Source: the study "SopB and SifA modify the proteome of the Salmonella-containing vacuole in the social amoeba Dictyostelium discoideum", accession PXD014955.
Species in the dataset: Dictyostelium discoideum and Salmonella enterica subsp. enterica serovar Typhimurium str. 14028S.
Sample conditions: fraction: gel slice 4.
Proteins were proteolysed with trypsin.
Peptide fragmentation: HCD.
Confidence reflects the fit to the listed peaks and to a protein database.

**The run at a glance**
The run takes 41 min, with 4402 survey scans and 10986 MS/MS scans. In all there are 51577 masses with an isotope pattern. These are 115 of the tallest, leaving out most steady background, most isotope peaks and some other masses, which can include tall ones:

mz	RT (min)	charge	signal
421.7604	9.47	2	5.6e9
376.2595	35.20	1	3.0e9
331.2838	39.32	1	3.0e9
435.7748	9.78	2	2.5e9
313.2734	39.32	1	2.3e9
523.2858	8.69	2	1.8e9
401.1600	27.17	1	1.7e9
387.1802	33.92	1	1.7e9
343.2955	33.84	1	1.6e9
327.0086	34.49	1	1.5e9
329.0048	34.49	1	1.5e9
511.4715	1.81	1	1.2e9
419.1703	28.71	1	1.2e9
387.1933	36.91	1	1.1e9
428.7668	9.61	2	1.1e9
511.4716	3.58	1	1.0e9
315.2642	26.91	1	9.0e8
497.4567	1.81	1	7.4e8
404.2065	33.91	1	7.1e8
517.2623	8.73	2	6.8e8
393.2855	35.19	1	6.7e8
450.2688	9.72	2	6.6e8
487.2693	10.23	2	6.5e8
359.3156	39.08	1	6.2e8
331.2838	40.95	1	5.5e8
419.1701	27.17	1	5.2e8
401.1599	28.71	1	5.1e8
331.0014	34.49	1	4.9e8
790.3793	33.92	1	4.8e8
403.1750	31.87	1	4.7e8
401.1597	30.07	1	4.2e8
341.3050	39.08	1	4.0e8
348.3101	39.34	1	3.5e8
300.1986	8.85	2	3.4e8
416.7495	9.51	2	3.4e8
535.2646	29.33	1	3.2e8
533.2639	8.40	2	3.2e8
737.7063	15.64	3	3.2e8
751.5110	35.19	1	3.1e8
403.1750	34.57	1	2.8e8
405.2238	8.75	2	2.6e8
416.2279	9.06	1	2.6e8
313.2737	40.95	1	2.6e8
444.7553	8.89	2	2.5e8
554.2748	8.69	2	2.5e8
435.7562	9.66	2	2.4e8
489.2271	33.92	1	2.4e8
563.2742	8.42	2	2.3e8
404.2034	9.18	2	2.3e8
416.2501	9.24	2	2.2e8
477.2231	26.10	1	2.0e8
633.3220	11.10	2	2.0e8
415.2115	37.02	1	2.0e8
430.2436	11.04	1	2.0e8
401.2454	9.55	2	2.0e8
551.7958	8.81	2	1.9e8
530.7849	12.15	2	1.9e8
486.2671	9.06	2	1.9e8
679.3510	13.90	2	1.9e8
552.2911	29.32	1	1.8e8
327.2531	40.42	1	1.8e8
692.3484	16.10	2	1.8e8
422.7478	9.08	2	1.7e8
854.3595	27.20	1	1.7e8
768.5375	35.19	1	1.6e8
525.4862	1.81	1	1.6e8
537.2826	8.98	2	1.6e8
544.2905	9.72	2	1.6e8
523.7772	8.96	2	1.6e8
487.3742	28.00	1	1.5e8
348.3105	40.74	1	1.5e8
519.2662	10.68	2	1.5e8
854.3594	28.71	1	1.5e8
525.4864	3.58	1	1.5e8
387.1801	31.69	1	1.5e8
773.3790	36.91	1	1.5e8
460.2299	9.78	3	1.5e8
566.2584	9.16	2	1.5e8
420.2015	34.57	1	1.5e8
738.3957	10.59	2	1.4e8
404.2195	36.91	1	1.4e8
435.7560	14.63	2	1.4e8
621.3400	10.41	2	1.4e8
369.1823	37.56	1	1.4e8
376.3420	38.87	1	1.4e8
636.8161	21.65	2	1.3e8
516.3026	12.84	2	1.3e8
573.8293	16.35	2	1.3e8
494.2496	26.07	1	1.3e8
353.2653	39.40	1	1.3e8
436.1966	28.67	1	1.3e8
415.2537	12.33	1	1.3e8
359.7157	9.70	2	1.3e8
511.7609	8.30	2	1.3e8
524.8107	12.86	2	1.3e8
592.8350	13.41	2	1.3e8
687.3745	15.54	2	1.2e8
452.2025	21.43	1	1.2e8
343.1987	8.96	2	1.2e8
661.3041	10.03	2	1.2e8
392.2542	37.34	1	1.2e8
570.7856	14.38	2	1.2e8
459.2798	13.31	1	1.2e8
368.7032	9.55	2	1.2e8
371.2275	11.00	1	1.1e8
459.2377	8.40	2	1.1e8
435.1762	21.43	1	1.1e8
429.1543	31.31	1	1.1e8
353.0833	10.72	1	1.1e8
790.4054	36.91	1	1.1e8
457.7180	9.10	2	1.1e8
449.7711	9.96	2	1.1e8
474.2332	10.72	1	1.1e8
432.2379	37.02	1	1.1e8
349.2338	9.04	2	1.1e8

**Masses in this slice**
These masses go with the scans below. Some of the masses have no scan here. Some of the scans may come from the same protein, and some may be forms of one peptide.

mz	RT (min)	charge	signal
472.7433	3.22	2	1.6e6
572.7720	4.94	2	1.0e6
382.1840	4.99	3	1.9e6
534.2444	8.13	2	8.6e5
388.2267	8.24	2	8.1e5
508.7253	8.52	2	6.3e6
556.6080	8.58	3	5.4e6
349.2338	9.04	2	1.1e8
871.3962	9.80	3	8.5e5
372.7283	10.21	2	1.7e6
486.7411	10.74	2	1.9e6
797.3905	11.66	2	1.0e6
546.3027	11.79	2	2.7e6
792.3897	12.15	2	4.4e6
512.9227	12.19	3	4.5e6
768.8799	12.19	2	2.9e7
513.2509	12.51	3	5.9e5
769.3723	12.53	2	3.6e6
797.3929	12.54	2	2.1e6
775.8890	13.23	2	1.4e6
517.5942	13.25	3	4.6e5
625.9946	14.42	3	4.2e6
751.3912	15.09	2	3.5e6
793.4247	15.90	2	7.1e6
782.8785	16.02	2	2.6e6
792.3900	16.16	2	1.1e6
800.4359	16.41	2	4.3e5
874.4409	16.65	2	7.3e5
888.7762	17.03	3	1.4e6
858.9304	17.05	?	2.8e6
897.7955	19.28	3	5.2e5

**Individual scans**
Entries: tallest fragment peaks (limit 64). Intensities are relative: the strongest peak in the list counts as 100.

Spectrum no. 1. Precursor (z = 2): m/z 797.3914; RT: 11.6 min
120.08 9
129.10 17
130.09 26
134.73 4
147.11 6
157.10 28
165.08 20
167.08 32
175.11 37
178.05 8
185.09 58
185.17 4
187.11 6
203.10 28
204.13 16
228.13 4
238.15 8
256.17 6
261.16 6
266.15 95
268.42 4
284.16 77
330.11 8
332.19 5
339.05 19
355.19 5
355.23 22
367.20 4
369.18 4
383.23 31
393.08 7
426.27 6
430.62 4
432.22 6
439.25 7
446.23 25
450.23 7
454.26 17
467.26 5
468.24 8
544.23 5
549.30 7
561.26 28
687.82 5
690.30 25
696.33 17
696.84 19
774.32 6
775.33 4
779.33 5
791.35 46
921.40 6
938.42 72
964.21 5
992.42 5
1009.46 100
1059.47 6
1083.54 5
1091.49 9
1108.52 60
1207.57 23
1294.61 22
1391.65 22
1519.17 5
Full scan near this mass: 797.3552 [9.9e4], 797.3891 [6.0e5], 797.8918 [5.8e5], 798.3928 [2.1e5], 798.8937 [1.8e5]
Potential peptides: no confident match

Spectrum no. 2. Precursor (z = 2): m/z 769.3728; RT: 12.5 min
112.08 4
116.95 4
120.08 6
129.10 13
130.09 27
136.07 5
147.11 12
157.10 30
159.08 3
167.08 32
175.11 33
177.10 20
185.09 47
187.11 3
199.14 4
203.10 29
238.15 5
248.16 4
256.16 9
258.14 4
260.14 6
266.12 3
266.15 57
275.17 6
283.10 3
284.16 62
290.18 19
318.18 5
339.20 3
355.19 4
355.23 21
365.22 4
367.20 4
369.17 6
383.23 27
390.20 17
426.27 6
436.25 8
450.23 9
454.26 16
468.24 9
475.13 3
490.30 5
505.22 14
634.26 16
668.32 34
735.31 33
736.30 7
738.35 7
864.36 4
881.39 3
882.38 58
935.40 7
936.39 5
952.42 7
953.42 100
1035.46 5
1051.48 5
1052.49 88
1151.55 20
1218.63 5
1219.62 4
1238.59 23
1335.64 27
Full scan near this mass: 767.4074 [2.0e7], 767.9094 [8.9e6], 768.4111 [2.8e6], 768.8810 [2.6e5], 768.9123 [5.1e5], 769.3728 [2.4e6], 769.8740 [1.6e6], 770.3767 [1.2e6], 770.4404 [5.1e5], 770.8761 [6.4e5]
Potential peptides:
1) TTPSVVAFTEDN(deam)QK (0.90)
2) TTPSVVAFTEDNQ(deam)K (0.10)
Interpreted peaks for the first candidate: 147.11 y1+ | 275.17 y2+ | 390.20 y3+ | 505.22 y4+ | 634.26 y5+ | 735.31 y6+ | 882.38 y7+ | 953.42 y8+ | 1052.49 y9+ | 1151.55 y10+ | 1238.59 y11+ | 1335.64 y12+ | 668.32 y12++ | 203.10 b2+ | 129.10 y1-H2O+ | 130.09 y1-NH3+ | 258.14 y2-NH3+ | 864.36 y7-H2O+ | 935.40 y8-H2O+ | 936.39 y8-NH3+ | 1035.46 y9-NH3+ | 185.09 b2-H2O+ | 369.17 b4-H2O+ | 468.24 b5-H2O+ | 175.11 a2+ | 187.11 SV internal | 199.14 VV internal | 266.15 PSV-H2O internal | 284.16 PSV internal | 318.18 VAF internal | 383.23 PSVV internal | 454.26 PSVVA internal | 120.08 immonium F

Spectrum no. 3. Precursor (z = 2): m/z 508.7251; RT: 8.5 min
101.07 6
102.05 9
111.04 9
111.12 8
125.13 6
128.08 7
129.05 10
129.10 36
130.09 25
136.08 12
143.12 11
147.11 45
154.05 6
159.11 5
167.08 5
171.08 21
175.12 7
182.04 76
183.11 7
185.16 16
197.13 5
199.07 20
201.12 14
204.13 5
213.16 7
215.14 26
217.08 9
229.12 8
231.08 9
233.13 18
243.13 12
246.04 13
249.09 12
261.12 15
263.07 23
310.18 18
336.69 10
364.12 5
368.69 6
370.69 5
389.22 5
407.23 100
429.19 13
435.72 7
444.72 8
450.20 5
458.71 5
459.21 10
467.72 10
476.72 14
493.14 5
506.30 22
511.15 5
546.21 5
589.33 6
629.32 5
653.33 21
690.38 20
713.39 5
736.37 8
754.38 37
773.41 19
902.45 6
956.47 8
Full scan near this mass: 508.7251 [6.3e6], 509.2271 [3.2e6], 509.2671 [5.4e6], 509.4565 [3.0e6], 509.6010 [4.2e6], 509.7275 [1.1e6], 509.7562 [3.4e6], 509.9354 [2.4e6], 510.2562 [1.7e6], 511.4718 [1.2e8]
Potential peptides:
1) DM(ox)TM(ox)VPYK (0.99)
Interpreted peaks: 147.11 y1+ | 310.18 y2+ | 407.23 y3+ | 506.30 y4+ | 653.33 y5+ | 754.38 y6+ | 263.07 b2+ | 364.12 b3+ | 511.15 b4+ | 129.10 y1-H2O+ | 130.09 y1-NH3+ | 389.22 y3-H2O+ | 589.33 y5-CH4SO+ | 690.38 y6-CH4SO+ | 736.37 y6-H2O+ | 368.69 y6-H2O++ | 199.07 b2-CH4SO+ | 493.14 b4-H2O+ | 476.72 precursor-CH4SO++ | 136.08 immonium Y

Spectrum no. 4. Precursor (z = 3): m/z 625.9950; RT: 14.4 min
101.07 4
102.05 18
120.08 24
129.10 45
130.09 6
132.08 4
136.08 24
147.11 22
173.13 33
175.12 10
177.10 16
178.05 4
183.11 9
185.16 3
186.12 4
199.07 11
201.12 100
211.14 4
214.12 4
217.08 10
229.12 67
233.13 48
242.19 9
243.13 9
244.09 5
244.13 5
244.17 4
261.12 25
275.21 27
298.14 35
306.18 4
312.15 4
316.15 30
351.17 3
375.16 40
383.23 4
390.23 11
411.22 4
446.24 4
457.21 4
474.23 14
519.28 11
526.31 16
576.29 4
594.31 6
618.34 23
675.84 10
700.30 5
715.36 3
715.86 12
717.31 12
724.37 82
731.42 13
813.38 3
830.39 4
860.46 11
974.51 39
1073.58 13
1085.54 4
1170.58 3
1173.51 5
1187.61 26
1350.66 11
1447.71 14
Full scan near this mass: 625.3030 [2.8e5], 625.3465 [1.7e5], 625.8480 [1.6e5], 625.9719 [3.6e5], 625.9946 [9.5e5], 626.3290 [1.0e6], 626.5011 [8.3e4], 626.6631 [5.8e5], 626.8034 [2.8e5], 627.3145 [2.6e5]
Potential peptides:
1) VESLPYNVNEIVEDKK (0.99)
Interpreted peaks: 147.11 y1+ | 275.21 y2+ | 390.23 y3+ | 519.28 y4+ | 618.34 y5+ | 731.42 y6+ | 860.46 y7+ | 974.51 y8+ | 1073.58 y9+ | 1187.61 y10+ | 594.31 y10++ | 1350.66 y11+ | 675.84 y11++ | 1447.71 y12+ | 724.37 y12++ | 229.12 b2+ | 316.15 b3+ | 129.10 y1-H2O+ | 130.09 y1-NH3+ | 1170.58 y10-NH3+ | 715.36 y12-H2O++ | 715.86 y12-NH3++ | 298.14 b3-H2O+ | 411.22 b4-H2O+ | 201.12 a2+ | 186.12 NV-CO internal | 199.07 ES-H2O internal | 211.14 LP internal | 214.12 NV internal | 217.08 ES internal | 233.13 PY-CO internal | 243.13 EI internal | 244.09 NE internal | 244.13 DK internal | 261.12 PY internal | 375.16 PYN internal | 474.23 PYNV internal | 717.31 PYNVNE internal | 102.05 immonium E | 136.08 immonium Y

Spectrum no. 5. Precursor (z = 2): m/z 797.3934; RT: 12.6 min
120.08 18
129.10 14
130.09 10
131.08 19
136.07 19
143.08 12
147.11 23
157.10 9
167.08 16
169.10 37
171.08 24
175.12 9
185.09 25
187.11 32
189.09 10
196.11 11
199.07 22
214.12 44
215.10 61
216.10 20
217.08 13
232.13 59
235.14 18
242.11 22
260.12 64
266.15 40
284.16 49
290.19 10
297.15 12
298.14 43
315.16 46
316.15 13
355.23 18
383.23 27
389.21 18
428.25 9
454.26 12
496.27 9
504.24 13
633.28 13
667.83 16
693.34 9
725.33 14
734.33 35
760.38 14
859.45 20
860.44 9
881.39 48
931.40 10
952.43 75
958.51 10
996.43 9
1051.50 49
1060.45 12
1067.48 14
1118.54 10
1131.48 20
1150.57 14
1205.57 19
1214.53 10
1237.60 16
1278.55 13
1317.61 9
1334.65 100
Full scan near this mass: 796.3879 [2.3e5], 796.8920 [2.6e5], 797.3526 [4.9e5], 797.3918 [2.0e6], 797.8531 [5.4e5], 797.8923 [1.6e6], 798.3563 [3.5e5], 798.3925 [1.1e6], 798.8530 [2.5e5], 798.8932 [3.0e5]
Potential peptides:
1) (cam)-TTPSVVAFTEDNQK (0.45)
Interpreted peaks: 147.11 y1+ | 389.21 y3+ | 504.24 y4+ | 633.28 y5+ | 734.33 y6+ | 881.39 y7+ | 952.43 y8+ | 1051.50 y9+ | 1150.57 y10+ | 1237.60 y11+ | 1334.65 y12+ | 667.83 y12++ | 260.12 b2+ | 1205.57 b11+ | 129.10 y1-H2O+ | 130.09 y1-NH3+ | 242.11 b2-H2O+ | 131.08 a1+ | 232.13 a2+ | 157.10 PS-CO internal | 167.08 PS-H2O internal | 169.10 SV-H2O internal | 185.09 PS internal | 187.11 SV internal | 266.15 PSV-H2O internal | 284.16 PSV internal | 383.23 PSVV internal | 454.26 PSVVA internal | 120.08 immonium F

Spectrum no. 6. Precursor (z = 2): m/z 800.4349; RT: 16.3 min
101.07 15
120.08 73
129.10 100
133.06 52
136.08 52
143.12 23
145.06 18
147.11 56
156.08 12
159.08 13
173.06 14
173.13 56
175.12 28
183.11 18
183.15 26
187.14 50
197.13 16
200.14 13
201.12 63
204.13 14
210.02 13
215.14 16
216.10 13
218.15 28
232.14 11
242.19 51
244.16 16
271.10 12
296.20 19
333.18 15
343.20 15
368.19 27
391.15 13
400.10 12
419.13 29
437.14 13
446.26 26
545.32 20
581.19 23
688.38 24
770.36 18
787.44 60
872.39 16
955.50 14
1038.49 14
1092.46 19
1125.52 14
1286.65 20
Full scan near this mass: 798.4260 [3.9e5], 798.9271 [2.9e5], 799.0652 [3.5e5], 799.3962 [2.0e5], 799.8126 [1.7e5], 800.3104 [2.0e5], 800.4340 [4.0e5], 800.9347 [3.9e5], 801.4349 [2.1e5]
Potential peptides:
1) VTLDNGNVVE(me)VLDAK (0.90)
Interpreted peaks: 147.11 y1+ | 218.15 y2+ | 333.18 y3+ | 446.26 y4+ | 545.32 y5+ | 688.38 y6+ | 787.44 y7+ | 1286.65 y12+ | 201.12 b2+ | 129.10 y1-H2O+ | 200.14 y2-H2O+ | 183.11 b2-H2O+ | 296.20 b3-H2O+ | 1038.49 b10-NH3+ | 173.13 a2+

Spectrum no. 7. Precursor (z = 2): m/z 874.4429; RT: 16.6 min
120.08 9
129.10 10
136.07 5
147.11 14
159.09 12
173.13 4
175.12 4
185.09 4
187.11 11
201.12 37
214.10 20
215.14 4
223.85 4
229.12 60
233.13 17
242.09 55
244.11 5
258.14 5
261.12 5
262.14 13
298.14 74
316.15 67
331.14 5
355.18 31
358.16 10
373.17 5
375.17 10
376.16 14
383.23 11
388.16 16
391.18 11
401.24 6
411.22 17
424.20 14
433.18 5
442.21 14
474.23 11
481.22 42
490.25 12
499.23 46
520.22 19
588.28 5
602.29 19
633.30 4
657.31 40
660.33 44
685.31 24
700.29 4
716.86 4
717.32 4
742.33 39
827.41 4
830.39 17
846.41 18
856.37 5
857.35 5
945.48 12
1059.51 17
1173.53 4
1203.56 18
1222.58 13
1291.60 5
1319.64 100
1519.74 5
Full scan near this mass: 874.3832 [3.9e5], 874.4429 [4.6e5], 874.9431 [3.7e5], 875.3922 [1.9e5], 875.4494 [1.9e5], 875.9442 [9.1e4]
Relative to scan 4, this peptide measures about 128.09 Da lighter. Recurring here: scan 4's b2+, b3+ and y1+. Moved by the same mass: that scan's y3+ to 262.14 (y2+ here), y4+ to 391.18 (y3+ here), y5+ to 490.25 (y4+ here), y8+ to 846.41 (y7+ here), y9+ to 945.48 (y8+ here).
Potential peptides:
1) VESLPYNVNEIVEDK (0.99)
Interpreted peaks: 147.11 y1+ | 262.14 y2+ | 391.18 y3+ | 490.25 y4+ | 846.41 y7+ | 945.48 y8+ | 1059.51 y9+ | 1222.58 y10+ | 1319.64 y11+ | 660.33 y11++ | 716.86 y12++ | 1519.74 y13+ | 229.12 b2+ | 316.15 b3+ | 129.10 y1-H2O+ | 373.17 y3-H2O+ | 298.14 b3-H2O+ | 411.22 b4-H2O+ | 201.12 a2+ | 233.13 PY-CO internal | 261.12 PY internal | 375.17 PYN internal | 474.23 PYNV internal | 717.32 PYNVNE internal | 136.07 immonium Y

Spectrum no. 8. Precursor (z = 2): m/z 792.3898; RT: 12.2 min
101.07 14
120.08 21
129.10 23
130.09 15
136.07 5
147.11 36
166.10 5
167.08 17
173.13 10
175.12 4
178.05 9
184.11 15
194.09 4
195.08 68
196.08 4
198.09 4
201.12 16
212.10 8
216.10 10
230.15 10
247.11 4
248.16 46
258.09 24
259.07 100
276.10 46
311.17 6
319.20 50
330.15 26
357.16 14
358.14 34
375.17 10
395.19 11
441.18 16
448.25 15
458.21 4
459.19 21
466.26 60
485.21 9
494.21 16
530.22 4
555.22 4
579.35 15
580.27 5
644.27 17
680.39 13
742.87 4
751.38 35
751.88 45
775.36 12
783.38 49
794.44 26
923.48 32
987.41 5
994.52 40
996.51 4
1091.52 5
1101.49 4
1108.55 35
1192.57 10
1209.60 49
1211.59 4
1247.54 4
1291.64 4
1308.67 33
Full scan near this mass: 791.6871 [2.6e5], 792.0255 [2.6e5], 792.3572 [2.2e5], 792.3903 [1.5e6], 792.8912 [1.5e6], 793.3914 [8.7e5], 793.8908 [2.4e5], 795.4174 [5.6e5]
Potential peptides:
1) QM(ox)VTNAENTLFATK (0.99)
Interpreted peaks: 147.11 y1+ | 248.16 y2+ | 319.20 y3+ | 466.26 y4+ | 579.35 y5+ | 680.39 y6+ | 794.44 y7+ | 923.48 y8+ | 994.52 y9+ | 1108.55 y10+ | 1209.60 y11+ | 1308.67 y12+ | 276.10 b2+ | 375.17 b3+ | 129.10 y1-H2O+ | 130.09 y1-NH3+ | 230.15 y2-H2O+ | 448.25 y4-H2O+ | 1091.52 y10-NH3+ | 1291.64 y12-NH3+ | 212.10 b2-CH4SO+ | 258.09 b2-H2O+ | 259.07 b2-NH3+ | 311.17 b3-CH4SO+ | 357.16 b3-H2O+ | 358.14 b3-NH3+ | 458.21 b4-H2O+ | 459.19 b4-NH3+ | 644.27 b6-NH3+ | 987.41 b9-H2O+ | 1101.49 b10-NH3+ | 101.07 a1+ | 783.38 precursor-H2O++ | 173.13 VT-CO internal | 198.09 TN-H2O internal | 201.12 VT internal | 216.10 TN internal | 247.11 M(ox)V internal | 120.08 immonium F

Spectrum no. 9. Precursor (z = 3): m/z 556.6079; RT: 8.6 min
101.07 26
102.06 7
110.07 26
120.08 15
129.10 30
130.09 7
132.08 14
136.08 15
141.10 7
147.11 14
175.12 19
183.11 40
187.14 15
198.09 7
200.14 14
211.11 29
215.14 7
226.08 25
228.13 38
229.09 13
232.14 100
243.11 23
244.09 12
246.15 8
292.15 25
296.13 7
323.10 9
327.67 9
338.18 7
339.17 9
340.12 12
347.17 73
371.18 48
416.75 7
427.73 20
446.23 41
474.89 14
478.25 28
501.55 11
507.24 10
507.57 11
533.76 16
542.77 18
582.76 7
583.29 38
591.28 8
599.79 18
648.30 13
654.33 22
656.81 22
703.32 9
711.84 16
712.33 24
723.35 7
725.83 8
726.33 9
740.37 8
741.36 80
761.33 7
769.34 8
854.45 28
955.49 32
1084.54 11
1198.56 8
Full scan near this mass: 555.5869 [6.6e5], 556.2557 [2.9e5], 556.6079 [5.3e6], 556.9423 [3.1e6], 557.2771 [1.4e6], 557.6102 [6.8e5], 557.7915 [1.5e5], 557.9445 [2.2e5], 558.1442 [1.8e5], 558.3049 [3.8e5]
Potential peptides:
1) LNQNNETISAHVN(deam)GR (0.99)
Interpreted peaks: 175.12 y1+ | 232.14 y2+ | 347.17 y3+ | 446.23 y4+ | 583.29 y5+ | 292.15 y5++ | 654.33 y6+ | 327.67 y6++ | 741.36 y7+ | 371.18 y7++ | 854.45 y8+ | 427.73 y8++ | 955.49 y9+ | 478.25 y9++ | 1084.54 y10+ | 542.77 y10++ | 599.79 y11++ | 656.81 y12++ | 228.13 b2+ | 723.35 y7-H2O+ | 533.76 y10-H2O++ | 591.28 y11-NH3++ | 648.30 y12-NH3++ | 711.84 y13-H2O++ | 712.33 y13-NH3++ | 769.34 y14-NH3++ | 211.11 b2-NH3+ | 338.18 b3-H2O+ | 339.17 b3-NH3+ | 200.14 a2+ | 187.14 TI-CO internal | 215.14 TI internal | 226.08 NE-H2O internal | 229.09 NN internal | 243.11 NQ internal | 244.09 NE internal | 101.07 immonium Q | 102.06 immonium E | 110.07 immonium H

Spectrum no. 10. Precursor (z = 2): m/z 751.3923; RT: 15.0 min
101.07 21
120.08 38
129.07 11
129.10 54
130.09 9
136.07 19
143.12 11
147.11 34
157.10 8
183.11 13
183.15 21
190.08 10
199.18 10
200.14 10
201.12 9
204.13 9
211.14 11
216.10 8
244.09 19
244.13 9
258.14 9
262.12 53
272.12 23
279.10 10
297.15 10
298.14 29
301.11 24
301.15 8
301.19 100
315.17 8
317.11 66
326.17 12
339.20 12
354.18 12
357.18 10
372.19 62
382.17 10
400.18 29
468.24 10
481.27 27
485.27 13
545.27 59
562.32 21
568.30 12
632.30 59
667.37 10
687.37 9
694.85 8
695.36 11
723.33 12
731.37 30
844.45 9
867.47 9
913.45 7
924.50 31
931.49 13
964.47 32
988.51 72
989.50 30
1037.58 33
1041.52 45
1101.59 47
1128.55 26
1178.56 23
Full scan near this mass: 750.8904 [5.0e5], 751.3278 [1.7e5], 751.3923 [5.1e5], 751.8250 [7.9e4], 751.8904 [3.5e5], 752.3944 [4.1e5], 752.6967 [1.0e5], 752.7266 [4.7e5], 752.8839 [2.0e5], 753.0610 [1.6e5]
Potential peptides:
1) GADGVLGSLVSPM(ox)PGK isolated at M+1 (0.99)
Interpreted peaks: 147.11 y1+ | 204.13 y2+ | 301.19 y3+ | 545.27 y5+ | 632.30 y6+ | 731.37 y7+ | 844.45 y8+ | 931.49 y9+ | 988.51 y10+ | 1101.59 y11+ | 129.07 b2+ | 244.09 b3+ | 301.11 b4+ | 400.18 b5+ | 129.10 y1-H2O+ | 130.09 y1-NH3+ | 481.27 y5-CH4SO+ | 568.30 y6-CH4SO+ | 667.37 y7-CH4SO+ | 382.17 b5-H2O+ | 101.07 a2+ | 216.10 a3+ | 372.19 a5+ | 258.14 LGS internal | 272.12 DGV internal

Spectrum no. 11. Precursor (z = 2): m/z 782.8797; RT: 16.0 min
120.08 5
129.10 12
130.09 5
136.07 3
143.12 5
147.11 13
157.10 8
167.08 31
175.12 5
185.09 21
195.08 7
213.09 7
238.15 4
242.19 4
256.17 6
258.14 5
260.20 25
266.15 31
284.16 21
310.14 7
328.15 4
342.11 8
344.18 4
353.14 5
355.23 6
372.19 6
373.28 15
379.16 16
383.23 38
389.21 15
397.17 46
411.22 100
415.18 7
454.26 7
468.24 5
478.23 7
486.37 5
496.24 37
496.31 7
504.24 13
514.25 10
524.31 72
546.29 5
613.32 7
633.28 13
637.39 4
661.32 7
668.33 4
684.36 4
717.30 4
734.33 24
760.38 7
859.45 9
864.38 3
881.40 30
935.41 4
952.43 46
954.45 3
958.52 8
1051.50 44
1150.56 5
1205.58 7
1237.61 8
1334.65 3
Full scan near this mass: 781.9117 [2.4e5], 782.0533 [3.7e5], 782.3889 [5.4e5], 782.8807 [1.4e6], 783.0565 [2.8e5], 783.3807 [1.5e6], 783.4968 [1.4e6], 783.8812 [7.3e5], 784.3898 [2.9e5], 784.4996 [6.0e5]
Potential peptides:
1) (fo)-TTPSVVAFTEDNQK (0.85)
Interpreted peaks: 147.11 y1+ | 389.21 y3+ | 504.24 y4+ | 633.28 y5+ | 734.33 y6+ | 881.40 y7+ | 952.43 y8+ | 1051.50 y9+ | 1150.56 y10+ | 1237.61 y11+ | 1334.65 y12+ | 328.15 b3+ | 415.18 b4+ | 514.25 b5+ | 613.32 b6+ | 684.36 b7+ | 129.10 y1-H2O+ | 130.09 y1-NH3+ | 258.14 y2-NH3+ | 372.19 y3-NH3+ | 717.30 y6-NH3+ | 864.38 y7-NH3+ | 935.41 y8-NH3+ | 213.09 b2-H2O+ | 310.14 b3-H2O+ | 397.17 b4-H2O+ | 496.24 b5-H2O+ | 157.10 PS-CO internal | 167.08 PS-H2O internal | 185.09 PS internal | 266.15 PSV-H2O internal | 284.16 PSV internal | 383.23 PSVV internal | 454.26 PSVVA internal | 120.08 immonium F

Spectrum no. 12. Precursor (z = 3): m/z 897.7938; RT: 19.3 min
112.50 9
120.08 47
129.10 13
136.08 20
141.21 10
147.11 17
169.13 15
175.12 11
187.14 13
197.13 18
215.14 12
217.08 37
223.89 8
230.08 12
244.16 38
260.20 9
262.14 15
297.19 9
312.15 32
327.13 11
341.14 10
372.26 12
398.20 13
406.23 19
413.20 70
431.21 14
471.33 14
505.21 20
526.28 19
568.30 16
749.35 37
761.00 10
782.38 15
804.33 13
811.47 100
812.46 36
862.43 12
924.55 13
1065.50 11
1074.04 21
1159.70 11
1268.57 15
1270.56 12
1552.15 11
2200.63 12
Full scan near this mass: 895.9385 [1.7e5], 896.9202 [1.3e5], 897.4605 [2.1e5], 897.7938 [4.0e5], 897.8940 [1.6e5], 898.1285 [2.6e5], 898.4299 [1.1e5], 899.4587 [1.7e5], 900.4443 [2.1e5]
Potential peptides:
1) DTLTIFNEGQQYQLDIPQDVKPK isolated at M+1 (0.90)
Interpreted peaks: 147.11 y1+ | 244.16 y2+ | 372.26 y3+ | 471.33 y4+ | 811.47 y7+ | 406.23 y7++ | 924.55 y8+ | 1074.04 y18++ | 217.08 b2+ | 431.21 b4+ | 129.10 y1-H2O+ | 312.15 b3-H2O+ | 413.20 b4-H2O+ | 526.28 b5-H2O+ | 187.14 TL-CO internal | 197.13 TL-H2O internal | 215.14 TL internal | 341.14 PQD internal | 568.30 PQDVK internal | 120.08 immonium F | 136.08 immonium Y

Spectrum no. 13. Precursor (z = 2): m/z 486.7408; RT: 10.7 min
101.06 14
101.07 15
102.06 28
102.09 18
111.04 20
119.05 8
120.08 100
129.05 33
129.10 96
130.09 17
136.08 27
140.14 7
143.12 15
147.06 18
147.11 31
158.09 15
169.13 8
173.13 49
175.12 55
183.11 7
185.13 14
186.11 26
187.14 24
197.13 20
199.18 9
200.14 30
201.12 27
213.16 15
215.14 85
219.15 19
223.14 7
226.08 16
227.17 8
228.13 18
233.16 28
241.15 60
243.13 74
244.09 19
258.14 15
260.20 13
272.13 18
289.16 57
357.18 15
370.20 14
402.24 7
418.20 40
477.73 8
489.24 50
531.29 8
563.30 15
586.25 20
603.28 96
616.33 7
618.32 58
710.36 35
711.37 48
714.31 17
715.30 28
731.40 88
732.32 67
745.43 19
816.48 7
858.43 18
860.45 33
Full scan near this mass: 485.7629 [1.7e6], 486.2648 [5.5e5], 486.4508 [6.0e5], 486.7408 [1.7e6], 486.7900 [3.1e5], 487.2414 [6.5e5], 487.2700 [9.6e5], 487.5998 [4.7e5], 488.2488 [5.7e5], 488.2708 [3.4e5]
Potential peptides:
1) (fo)-VLENAEGGR (0.85)
Interpreted peaks: 175.12 y1+ | 289.16 y3+ | 418.20 y4+ | 489.24 y5+ | 603.28 y6+ | 732.32 y7+ | 241.15 b2+ | 370.20 b3+ | 158.09 y1-NH3+ | 272.13 y3-NH3+ | 586.25 y6-NH3+ | 714.31 y7-H2O+ | 715.30 y7-NH3+ | 223.14 b2-H2O+ | 213.16 a2+ | 477.73 precursor-H2O++ | 226.08 EGG-H2O internal | 244.09 EGG internal | 357.18 LEN internal | 102.06 immonium E

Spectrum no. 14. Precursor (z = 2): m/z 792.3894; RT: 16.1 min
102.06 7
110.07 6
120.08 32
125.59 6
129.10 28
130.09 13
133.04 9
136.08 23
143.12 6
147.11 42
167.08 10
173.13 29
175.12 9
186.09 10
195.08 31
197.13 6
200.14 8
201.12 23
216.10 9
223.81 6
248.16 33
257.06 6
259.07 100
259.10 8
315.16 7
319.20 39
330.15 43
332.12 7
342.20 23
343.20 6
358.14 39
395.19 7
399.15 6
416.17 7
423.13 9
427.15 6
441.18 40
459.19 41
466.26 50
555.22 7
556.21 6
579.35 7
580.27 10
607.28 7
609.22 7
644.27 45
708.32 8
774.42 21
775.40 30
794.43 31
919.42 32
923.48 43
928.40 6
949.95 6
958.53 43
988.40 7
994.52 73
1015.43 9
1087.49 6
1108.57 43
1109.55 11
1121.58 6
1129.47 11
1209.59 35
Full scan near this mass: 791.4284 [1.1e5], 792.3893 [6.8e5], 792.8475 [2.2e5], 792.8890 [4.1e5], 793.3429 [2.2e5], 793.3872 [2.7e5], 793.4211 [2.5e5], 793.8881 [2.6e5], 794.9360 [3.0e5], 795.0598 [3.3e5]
The same precursor as scan 8, but 4 min later. Shared peaks include scan 8's y1+, y2+, y3+, y4+, y5+, y8+, y9+ and y10+.
Potential peptides:
1) QM(ox)VTNAENTLFATK (0.99)
Interpreted peaks: 147.11 y1+ | 248.16 y2+ | 319.20 y3+ | 466.26 y4+ | 579.35 y5+ | 923.48 y8+ | 994.52 y9+ | 1108.57 y10+ | 129.10 y1-H2O+ | 130.09 y1-NH3+ | 259.07 b2-NH3+ | 358.14 b3-NH3+ | 459.19 b4-NH3+ | 644.27 b6-NH3+ | 988.40 b9-NH3+ | 173.13 VT-CO internal | 186.09 NA internal | 201.12 VT internal | 216.10 TN internal | 315.16 VTN internal | 102.06 immonium E | 120.08 immonium F

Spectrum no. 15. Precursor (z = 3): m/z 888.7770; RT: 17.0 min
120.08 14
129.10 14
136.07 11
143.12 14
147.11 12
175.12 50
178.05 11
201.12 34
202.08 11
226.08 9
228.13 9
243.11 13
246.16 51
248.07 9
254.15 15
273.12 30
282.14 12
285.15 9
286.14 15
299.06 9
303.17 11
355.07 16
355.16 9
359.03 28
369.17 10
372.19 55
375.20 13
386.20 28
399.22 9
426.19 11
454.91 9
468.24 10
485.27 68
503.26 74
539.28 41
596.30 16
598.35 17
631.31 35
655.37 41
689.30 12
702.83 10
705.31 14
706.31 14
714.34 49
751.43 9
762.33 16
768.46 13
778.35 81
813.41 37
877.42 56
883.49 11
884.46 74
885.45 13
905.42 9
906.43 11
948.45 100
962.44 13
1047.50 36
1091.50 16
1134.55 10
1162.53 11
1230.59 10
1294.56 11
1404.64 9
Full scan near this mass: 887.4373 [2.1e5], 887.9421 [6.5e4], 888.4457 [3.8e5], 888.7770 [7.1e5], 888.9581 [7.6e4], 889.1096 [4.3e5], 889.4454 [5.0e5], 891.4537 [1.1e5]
Potential peptides:
1) ISGQVIGIDLGTTNSC(cam)VAVM(ox)QGAEAR isolated at M+1 (0.98)
Interpreted peaks: 175.12 y1+ | 246.16 y2+ | 375.20 y3+ | 503.26 y5+ | 631.31 y6+ | 778.35 y7+ | 877.42 y8+ | 948.45 y9+ | 201.12 b2+ | 386.20 b4+ | 485.27 b5+ | 598.35 b6+ | 655.37 b7+ | 768.46 b8+ | 883.49 b9+ | 714.34 y7-CH4SO+ | 813.41 y8-CH4SO+ | 884.46 y9-CH4SO+ | 369.17 b4-NH3+ | 468.24 b5-NH3+ | 751.43 b8-NH3+ | 202.08 NS internal | 228.13 QV internal | 248.07 SC(cam) internal | 273.12 SGQ internal | 285.15 GQV internal | 372.19 SGQV internal | 399.22 IGID internal

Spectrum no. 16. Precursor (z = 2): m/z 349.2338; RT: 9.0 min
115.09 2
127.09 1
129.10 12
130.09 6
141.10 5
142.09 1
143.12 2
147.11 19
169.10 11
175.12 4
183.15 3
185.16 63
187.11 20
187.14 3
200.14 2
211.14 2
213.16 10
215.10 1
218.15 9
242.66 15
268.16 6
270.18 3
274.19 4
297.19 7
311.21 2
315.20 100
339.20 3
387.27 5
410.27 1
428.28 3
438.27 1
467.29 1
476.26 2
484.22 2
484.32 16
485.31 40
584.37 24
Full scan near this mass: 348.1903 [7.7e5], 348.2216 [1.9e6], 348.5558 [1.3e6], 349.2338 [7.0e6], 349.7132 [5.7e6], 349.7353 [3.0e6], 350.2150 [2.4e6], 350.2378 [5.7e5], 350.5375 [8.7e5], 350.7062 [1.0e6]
Potential peptides:
1) IVGLPAK (0.99)
Interpreted peaks: 147.11 y1+ | 218.15 y2+ | 315.20 y3+ | 428.28 y4+ | 485.31 y5+ | 584.37 y6+ | 213.16 b2+ | 270.18 b3+ | 129.10 y1-H2O+ | 130.09 y1-NH3+ | 200.14 y2-H2O+ | 297.19 y3-H2O+ | 410.27 y4-H2O+ | 185.16 a2+ | 141.10 PA-CO internal | 169.10 PA internal | 183.15 LP-CO internal | 211.14 LP internal | 268.16 GLP internal | 339.20 GLPA internal

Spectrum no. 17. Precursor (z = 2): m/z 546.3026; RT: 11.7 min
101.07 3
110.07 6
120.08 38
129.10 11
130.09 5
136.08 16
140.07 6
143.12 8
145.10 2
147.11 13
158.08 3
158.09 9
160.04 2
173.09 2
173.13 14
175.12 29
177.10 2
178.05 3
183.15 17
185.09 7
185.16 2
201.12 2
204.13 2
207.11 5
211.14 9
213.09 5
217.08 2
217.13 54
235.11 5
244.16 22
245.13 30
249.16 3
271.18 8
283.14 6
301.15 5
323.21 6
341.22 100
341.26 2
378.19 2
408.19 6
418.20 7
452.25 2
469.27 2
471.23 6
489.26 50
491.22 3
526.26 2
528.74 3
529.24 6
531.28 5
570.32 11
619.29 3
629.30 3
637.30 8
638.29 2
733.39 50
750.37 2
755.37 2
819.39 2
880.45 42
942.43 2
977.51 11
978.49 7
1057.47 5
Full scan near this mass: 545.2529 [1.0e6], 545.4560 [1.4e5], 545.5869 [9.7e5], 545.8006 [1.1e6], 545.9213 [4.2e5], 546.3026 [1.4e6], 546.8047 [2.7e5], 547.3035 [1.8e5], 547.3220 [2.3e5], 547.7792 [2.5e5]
Potential peptides: unknown

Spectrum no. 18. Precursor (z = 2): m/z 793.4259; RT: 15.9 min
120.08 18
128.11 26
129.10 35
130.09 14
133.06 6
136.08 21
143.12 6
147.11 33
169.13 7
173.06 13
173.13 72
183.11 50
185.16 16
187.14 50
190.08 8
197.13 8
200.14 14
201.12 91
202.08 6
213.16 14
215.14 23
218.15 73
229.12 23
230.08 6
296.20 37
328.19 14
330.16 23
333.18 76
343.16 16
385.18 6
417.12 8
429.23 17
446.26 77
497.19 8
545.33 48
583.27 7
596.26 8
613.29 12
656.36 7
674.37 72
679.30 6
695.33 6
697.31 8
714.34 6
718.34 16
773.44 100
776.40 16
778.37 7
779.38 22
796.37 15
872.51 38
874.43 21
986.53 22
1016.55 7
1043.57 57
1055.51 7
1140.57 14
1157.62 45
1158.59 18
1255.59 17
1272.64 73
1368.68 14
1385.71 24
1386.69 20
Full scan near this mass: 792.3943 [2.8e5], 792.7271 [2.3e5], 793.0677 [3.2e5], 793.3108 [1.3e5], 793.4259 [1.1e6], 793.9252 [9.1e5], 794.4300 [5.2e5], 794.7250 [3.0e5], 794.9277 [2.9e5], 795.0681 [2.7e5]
Compared with scan 6, the neutral mass is about 14.02 Da lighter. Shared peaks include that scan's b2+, y1+, y2+, y3+, y4+ and y5+. Moved by the same mass: scan 6's y6+ to 674.37, y7+ to 773.44, y12+ to 1272.64.
Potential peptides:
1) VTLDNGNVVEVLDAK (0.99)
Interpreted peaks: 147.11 y1+ | 218.15 y2+ | 333.18 y3+ | 446.26 y4+ | 545.33 y5+ | 674.37 y6+ | 773.44 y7+ | 872.51 y8+ | 1043.57 y10+ | 1157.62 y11+ | 1272.64 y12+ | 201.12 b2+ | 429.23 b4+ | 714.34 b7+ | 129.10 y1-H2O+ | 130.09 y1-NH3+ | 200.14 y2-H2O+ | 656.36 y6-H2O+ | 183.11 b2-H2O+ | 296.20 b3-H2O+ | 583.27 b6-NH3+ | 697.31 b7-NH3+ | 173.13 a2+ | 185.16 VL-CO internal | 187.14 TL-CO internal | 197.13 TL-H2O internal | 202.08 DN-CO internal | 213.16 VL internal | 215.14 TL internal | 229.12 LD internal | 230.08 DN internal | 328.19 VVE internal | 330.16 TLD internal | 343.16 LDN internal | 385.18 NGNV internal

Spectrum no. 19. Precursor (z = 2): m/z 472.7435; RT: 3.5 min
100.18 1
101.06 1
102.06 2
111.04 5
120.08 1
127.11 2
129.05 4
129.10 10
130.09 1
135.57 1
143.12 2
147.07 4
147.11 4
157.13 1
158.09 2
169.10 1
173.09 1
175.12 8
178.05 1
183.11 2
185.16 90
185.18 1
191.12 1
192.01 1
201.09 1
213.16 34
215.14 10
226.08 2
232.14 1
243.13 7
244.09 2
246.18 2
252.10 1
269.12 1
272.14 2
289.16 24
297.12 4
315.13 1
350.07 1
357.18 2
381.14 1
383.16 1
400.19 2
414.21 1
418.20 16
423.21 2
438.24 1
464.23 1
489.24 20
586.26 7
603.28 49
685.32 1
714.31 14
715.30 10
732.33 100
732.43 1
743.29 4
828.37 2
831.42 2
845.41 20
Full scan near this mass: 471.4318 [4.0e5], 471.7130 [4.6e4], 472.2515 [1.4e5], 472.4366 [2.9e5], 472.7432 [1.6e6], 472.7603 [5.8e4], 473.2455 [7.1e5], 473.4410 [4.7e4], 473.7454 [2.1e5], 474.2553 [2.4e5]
Relative to scan 13, this peptide measures about 27.99 Da lighter. The peaks in common include that scan's y1+, y3+, y4+, y5+, y6+ and y7+. Shifted by that mass: that scan's b2+ to 213.16.
Potential peptides:
1) VLENAEGGR (0.99)
Interpreted peaks: 175.12 y1+ | 232.14 y2+ | 289.16 y3+ | 418.20 y4+ | 489.24 y5+ | 603.28 y6+ | 732.33 y7+ | 845.41 y8+ | 423.21 y8++ | 213.16 b2+ | 158.09 y1-NH3+ | 272.14 y3-NH3+ | 400.19 y4-H2O+ | 586.26 y6-NH3+ | 714.31 y7-H2O+ | 715.30 y7-NH3+ | 828.37 y8-NH3+ | 414.21 y8-H2O++ | 438.24 b4-H2O+ | 185.16 a2+ | 464.23 precursor-NH3++ | 173.09 AE-CO internal | 201.09 AE internal | 215.14 LE-CO internal | 226.08 EN-H2O internal | 243.13 LE internal | 244.09 EN internal | 297.12 ENA-H2O internal | 315.13 ENA internal | 357.18 LEN internal | 102.06 immonium E

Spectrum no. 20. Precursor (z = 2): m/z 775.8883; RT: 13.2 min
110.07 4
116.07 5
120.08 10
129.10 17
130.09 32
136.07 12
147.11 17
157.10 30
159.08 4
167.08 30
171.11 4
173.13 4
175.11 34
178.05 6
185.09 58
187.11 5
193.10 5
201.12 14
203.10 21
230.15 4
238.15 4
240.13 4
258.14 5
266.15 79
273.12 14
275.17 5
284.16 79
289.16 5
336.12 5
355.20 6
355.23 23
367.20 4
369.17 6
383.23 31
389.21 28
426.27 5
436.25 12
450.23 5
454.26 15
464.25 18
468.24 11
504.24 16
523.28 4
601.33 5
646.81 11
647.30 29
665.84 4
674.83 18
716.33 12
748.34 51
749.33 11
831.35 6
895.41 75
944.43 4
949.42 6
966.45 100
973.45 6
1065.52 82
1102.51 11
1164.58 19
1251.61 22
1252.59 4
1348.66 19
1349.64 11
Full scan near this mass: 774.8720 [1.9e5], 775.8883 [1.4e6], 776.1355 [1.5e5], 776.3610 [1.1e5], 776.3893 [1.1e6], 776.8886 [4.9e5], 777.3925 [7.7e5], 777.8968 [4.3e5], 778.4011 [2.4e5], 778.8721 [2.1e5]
Relative to scan 2, the neutral mass is about 13.03 Da heavier. Recurring here: scan 2's b2+, y1+ and y2+. Moved by the same mass: scan 2's y5+ to 647.30, y6+ to 748.34, y7+ to 895.41, y8+ to 966.45, y9+ to 1065.52.
Potential peptides:
1) TTPSVVAFTE(me)DNQK (0.90)
Interpreted peaks: 147.11 y1+ | 275.17 y2+ | 389.21 y3+ | 504.24 y4+ | 647.30 y5+ | 748.34 y6+ | 895.41 y7+ | 966.45 y8+ | 1065.52 y9+ | 1164.58 y10+ | 1251.61 y11+ | 1348.66 y12+ | 674.83 y12++ | 203.10 b2+ | 129.10 y1-H2O+ | 130.09 y1-NH3+ | 258.14 y2-NH3+ | 949.42 y8-NH3+ | 665.84 y12-H2O++ | 185.09 b2-H2O+ | 369.17 b4-H2O+ | 468.24 b5-H2O+ | 175.11 a2+ | 171.11 VA internal | 187.11 SV internal | 266.15 PSV-H2O internal | 284.16 PSV internal | 383.23 PSVV internal | 454.26 PSVVA internal | 120.08 immonium F

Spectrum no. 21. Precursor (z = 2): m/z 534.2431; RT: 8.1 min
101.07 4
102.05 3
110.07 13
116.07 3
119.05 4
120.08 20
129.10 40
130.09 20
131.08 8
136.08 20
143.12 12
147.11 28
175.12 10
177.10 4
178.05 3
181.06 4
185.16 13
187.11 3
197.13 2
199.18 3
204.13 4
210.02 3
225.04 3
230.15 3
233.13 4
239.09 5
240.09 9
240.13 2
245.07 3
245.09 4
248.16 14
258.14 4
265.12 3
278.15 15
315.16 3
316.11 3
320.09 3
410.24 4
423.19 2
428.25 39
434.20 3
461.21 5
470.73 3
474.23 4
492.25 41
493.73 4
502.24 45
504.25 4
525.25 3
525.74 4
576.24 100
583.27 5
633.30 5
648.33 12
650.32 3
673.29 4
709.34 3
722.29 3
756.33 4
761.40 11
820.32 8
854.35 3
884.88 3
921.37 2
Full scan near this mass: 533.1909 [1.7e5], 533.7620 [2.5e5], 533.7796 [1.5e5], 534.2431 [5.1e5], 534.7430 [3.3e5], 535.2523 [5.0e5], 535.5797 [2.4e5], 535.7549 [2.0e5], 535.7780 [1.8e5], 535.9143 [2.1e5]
Potential peptides:
1) (ac)-RFDDPM(ox)TK (0.85)
Interpreted peaks: 147.11 y1+ | 248.16 y2+ | 492.25 y4+ | 722.29 y6+ | 461.21 b3+ | 576.24 b4+ | 673.29 b5+ | 820.32 b6+ | 921.37 b7+ | 129.10 y1-H2O+ | 130.09 y1-NH3+ | 230.15 y2-H2O+ | 428.25 y4-CH4SO+ | 474.23 y4-H2O+ | 756.33 b6-CH4SO+ | 502.24 precursor-CH4SO++ | 245.09 PM(ox) internal | 120.08 immonium F

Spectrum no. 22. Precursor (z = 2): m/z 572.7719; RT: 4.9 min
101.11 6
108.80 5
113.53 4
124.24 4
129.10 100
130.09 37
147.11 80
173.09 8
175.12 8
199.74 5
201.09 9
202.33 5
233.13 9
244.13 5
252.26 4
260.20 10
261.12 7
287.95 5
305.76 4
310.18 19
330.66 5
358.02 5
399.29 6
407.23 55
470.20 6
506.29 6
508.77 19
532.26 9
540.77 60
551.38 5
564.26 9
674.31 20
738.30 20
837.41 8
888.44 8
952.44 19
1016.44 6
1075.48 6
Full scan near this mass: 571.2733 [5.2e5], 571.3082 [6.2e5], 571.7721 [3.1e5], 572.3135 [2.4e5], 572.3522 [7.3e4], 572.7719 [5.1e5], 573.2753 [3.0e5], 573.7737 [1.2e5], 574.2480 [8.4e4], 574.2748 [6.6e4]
Compared with scan 3, this peptide measures about 128.09 Da heavier. The peaks in common include that scan's y1+, y2+, y3+ and y4+.
Potential peptides:
1) KDM(ox)TM(ox)VPYK (0.99)
Interpreted peaks: 147.11 y1+ | 310.18 y2+ | 407.23 y3+ | 506.29 y4+ | 1016.44 y8+ | 244.13 b2+ | 738.30 b6+ | 129.10 y1-H2O+ | 130.09 y1-NH3+ | 837.41 y7-CH4SO+ | 952.44 y8-CH4SO+ | 101.11 a1+ | 540.77 precursor-CH4SO++ | 564.26 precursor-NH3++ | 233.13 PY-CO internal | 261.12 PY internal

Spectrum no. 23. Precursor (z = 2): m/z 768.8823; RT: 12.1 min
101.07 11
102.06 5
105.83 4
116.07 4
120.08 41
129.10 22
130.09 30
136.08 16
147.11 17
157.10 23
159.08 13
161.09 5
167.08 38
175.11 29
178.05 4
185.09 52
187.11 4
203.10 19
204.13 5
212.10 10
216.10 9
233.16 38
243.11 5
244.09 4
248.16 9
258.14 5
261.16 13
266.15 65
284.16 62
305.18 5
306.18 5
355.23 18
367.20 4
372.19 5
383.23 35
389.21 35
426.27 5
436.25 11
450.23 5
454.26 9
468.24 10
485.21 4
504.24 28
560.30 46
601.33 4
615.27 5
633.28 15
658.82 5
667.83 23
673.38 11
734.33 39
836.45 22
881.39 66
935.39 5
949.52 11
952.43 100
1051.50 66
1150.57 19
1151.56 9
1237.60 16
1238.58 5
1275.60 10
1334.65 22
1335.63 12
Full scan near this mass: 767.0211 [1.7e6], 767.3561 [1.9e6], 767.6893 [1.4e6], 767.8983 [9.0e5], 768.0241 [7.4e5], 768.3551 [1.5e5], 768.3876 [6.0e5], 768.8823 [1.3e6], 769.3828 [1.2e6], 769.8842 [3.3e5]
Against scan 2, this peptide measures about 0.98 Da lighter. Recurring here: scan 2's b2+ and y1+. Shifted by that mass: scan 2's y3+ to 389.21, y4+ to 504.24, y5+ to 633.28, y6+ to 734.33, y7+ to 881.39.
Potential peptides:
1) TTPSVVAFTEDNQK (0.99)
Interpreted peaks: 147.11 y1+ | 389.21 y3+ | 504.24 y4+ | 633.28 y5+ | 734.33 y6+ | 881.39 y7+ | 952.43 y8+ | 1051.50 y9+ | 1150.57 y10+ | 1237.60 y11+ | 1334.65 y12+ | 667.83 y12++ | 203.10 b2+ | 129.10 y1-H2O+ | 130.09 y1-NH3+ | 258.14 y2-NH3+ | 372.19 y3-NH3+ | 615.27 y5-H2O+ | 658.82 y12-H2O++ | 185.09 b2-H2O+ | 468.24 b5-H2O+ | 175.11 a2+ | 187.11 SV internal | 243.11 NQ internal | 266.15 PSV-H2O internal | 284.16 PSV internal | 383.23 PSVV internal | 454.26 PSVVA internal | 601.33 PSVVAF internal | 101.07 immonium Q | 102.06 immonium E | 120.08 immonium F

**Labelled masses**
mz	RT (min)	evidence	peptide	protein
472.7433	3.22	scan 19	VLENAEGGR	mhsp70
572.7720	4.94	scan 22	KDM(ox)TM(ox)VPYK	mhsp70
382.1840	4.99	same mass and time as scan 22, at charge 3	KDM(ox)TM(ox)VPYK	mhsp70
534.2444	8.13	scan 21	(ac)-RFDDPM(ox)TK	mhsp70
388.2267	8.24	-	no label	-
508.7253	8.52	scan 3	DM(ox)TM(ox)VPYK	mhsp70
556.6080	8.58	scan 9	LNQNNETISAHVN(deam)GR	mccA
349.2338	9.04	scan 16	IVGLPAK	mhsp70
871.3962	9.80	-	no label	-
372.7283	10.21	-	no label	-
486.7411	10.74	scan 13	(fo)-VLENAEGGR	mhsp70
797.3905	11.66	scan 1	no label	-
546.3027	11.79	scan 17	no label	-
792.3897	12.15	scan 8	QM(ox)VTNAENTLFATK	mhsp70
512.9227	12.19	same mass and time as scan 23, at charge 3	TTPSVVAFTEDNQK	mhsp70
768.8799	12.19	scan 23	TTPSVVAFTEDNQK	mhsp70
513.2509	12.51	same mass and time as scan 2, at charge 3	TTPSVVAFTEDN(deam)QK (site uncertain)	mhsp70
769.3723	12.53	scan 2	TTPSVVAFTEDN(deam)QK (site uncertain)	mhsp70
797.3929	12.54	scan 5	(cam)-TTPSVVAFTEDNQK (only a guess)	mhsp70, if the peptide is right
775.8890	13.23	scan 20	TTPSVVAFTE(me)DNQK	mhsp70
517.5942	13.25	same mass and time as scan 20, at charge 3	TTPSVVAFTE(me)DNQK	mhsp70
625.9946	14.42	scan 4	VESLPYNVNEIVEDKK	mccA
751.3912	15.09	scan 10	GADGVLGSLVSPM(ox)PGK isolated at M+1	mccA
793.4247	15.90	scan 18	VTLDNGNVVEVLDAK	mccA
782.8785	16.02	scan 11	(fo)-TTPSVVAFTEDNQK	mhsp70
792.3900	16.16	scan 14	QM(ox)VTNAENTLFATK	mhsp70
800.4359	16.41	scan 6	VTLDNGNVVE(me)VLDAK	mccA
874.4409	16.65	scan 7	VESLPYNVNEIVEDK	mccA
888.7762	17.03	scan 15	ISGQVIGIDLGTTNSC(cam)VAVM(ox)QGAEAR isolated at M+1	mhsp70
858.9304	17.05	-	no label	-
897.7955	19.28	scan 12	DTLTIFNEGQQYQLDIPQDVKPK isolated at M+1	mccA

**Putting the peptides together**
- Scans 2, 3, 8, 11, 13, 14, 15, 16, 19, 20, 21, 22 and 23: 8 peptides of Heat shock 70 kDa protein, mitochondrial (mhsp70, Q8I0H7). These scans cover residues 28-83, 85-98 and 104-120 of its 658 residues. Scan 5 may belong here too.
- Scans 4, 6, 7, 9, 10, 12 and 18: 6 peptides of Methylcrotonoyl-CoA carboxylase subunit alpha, mitochondrial (mccA, Q54KE6). These scans cover residues 561-590, 602-640 and 678-693 of its 699 residues.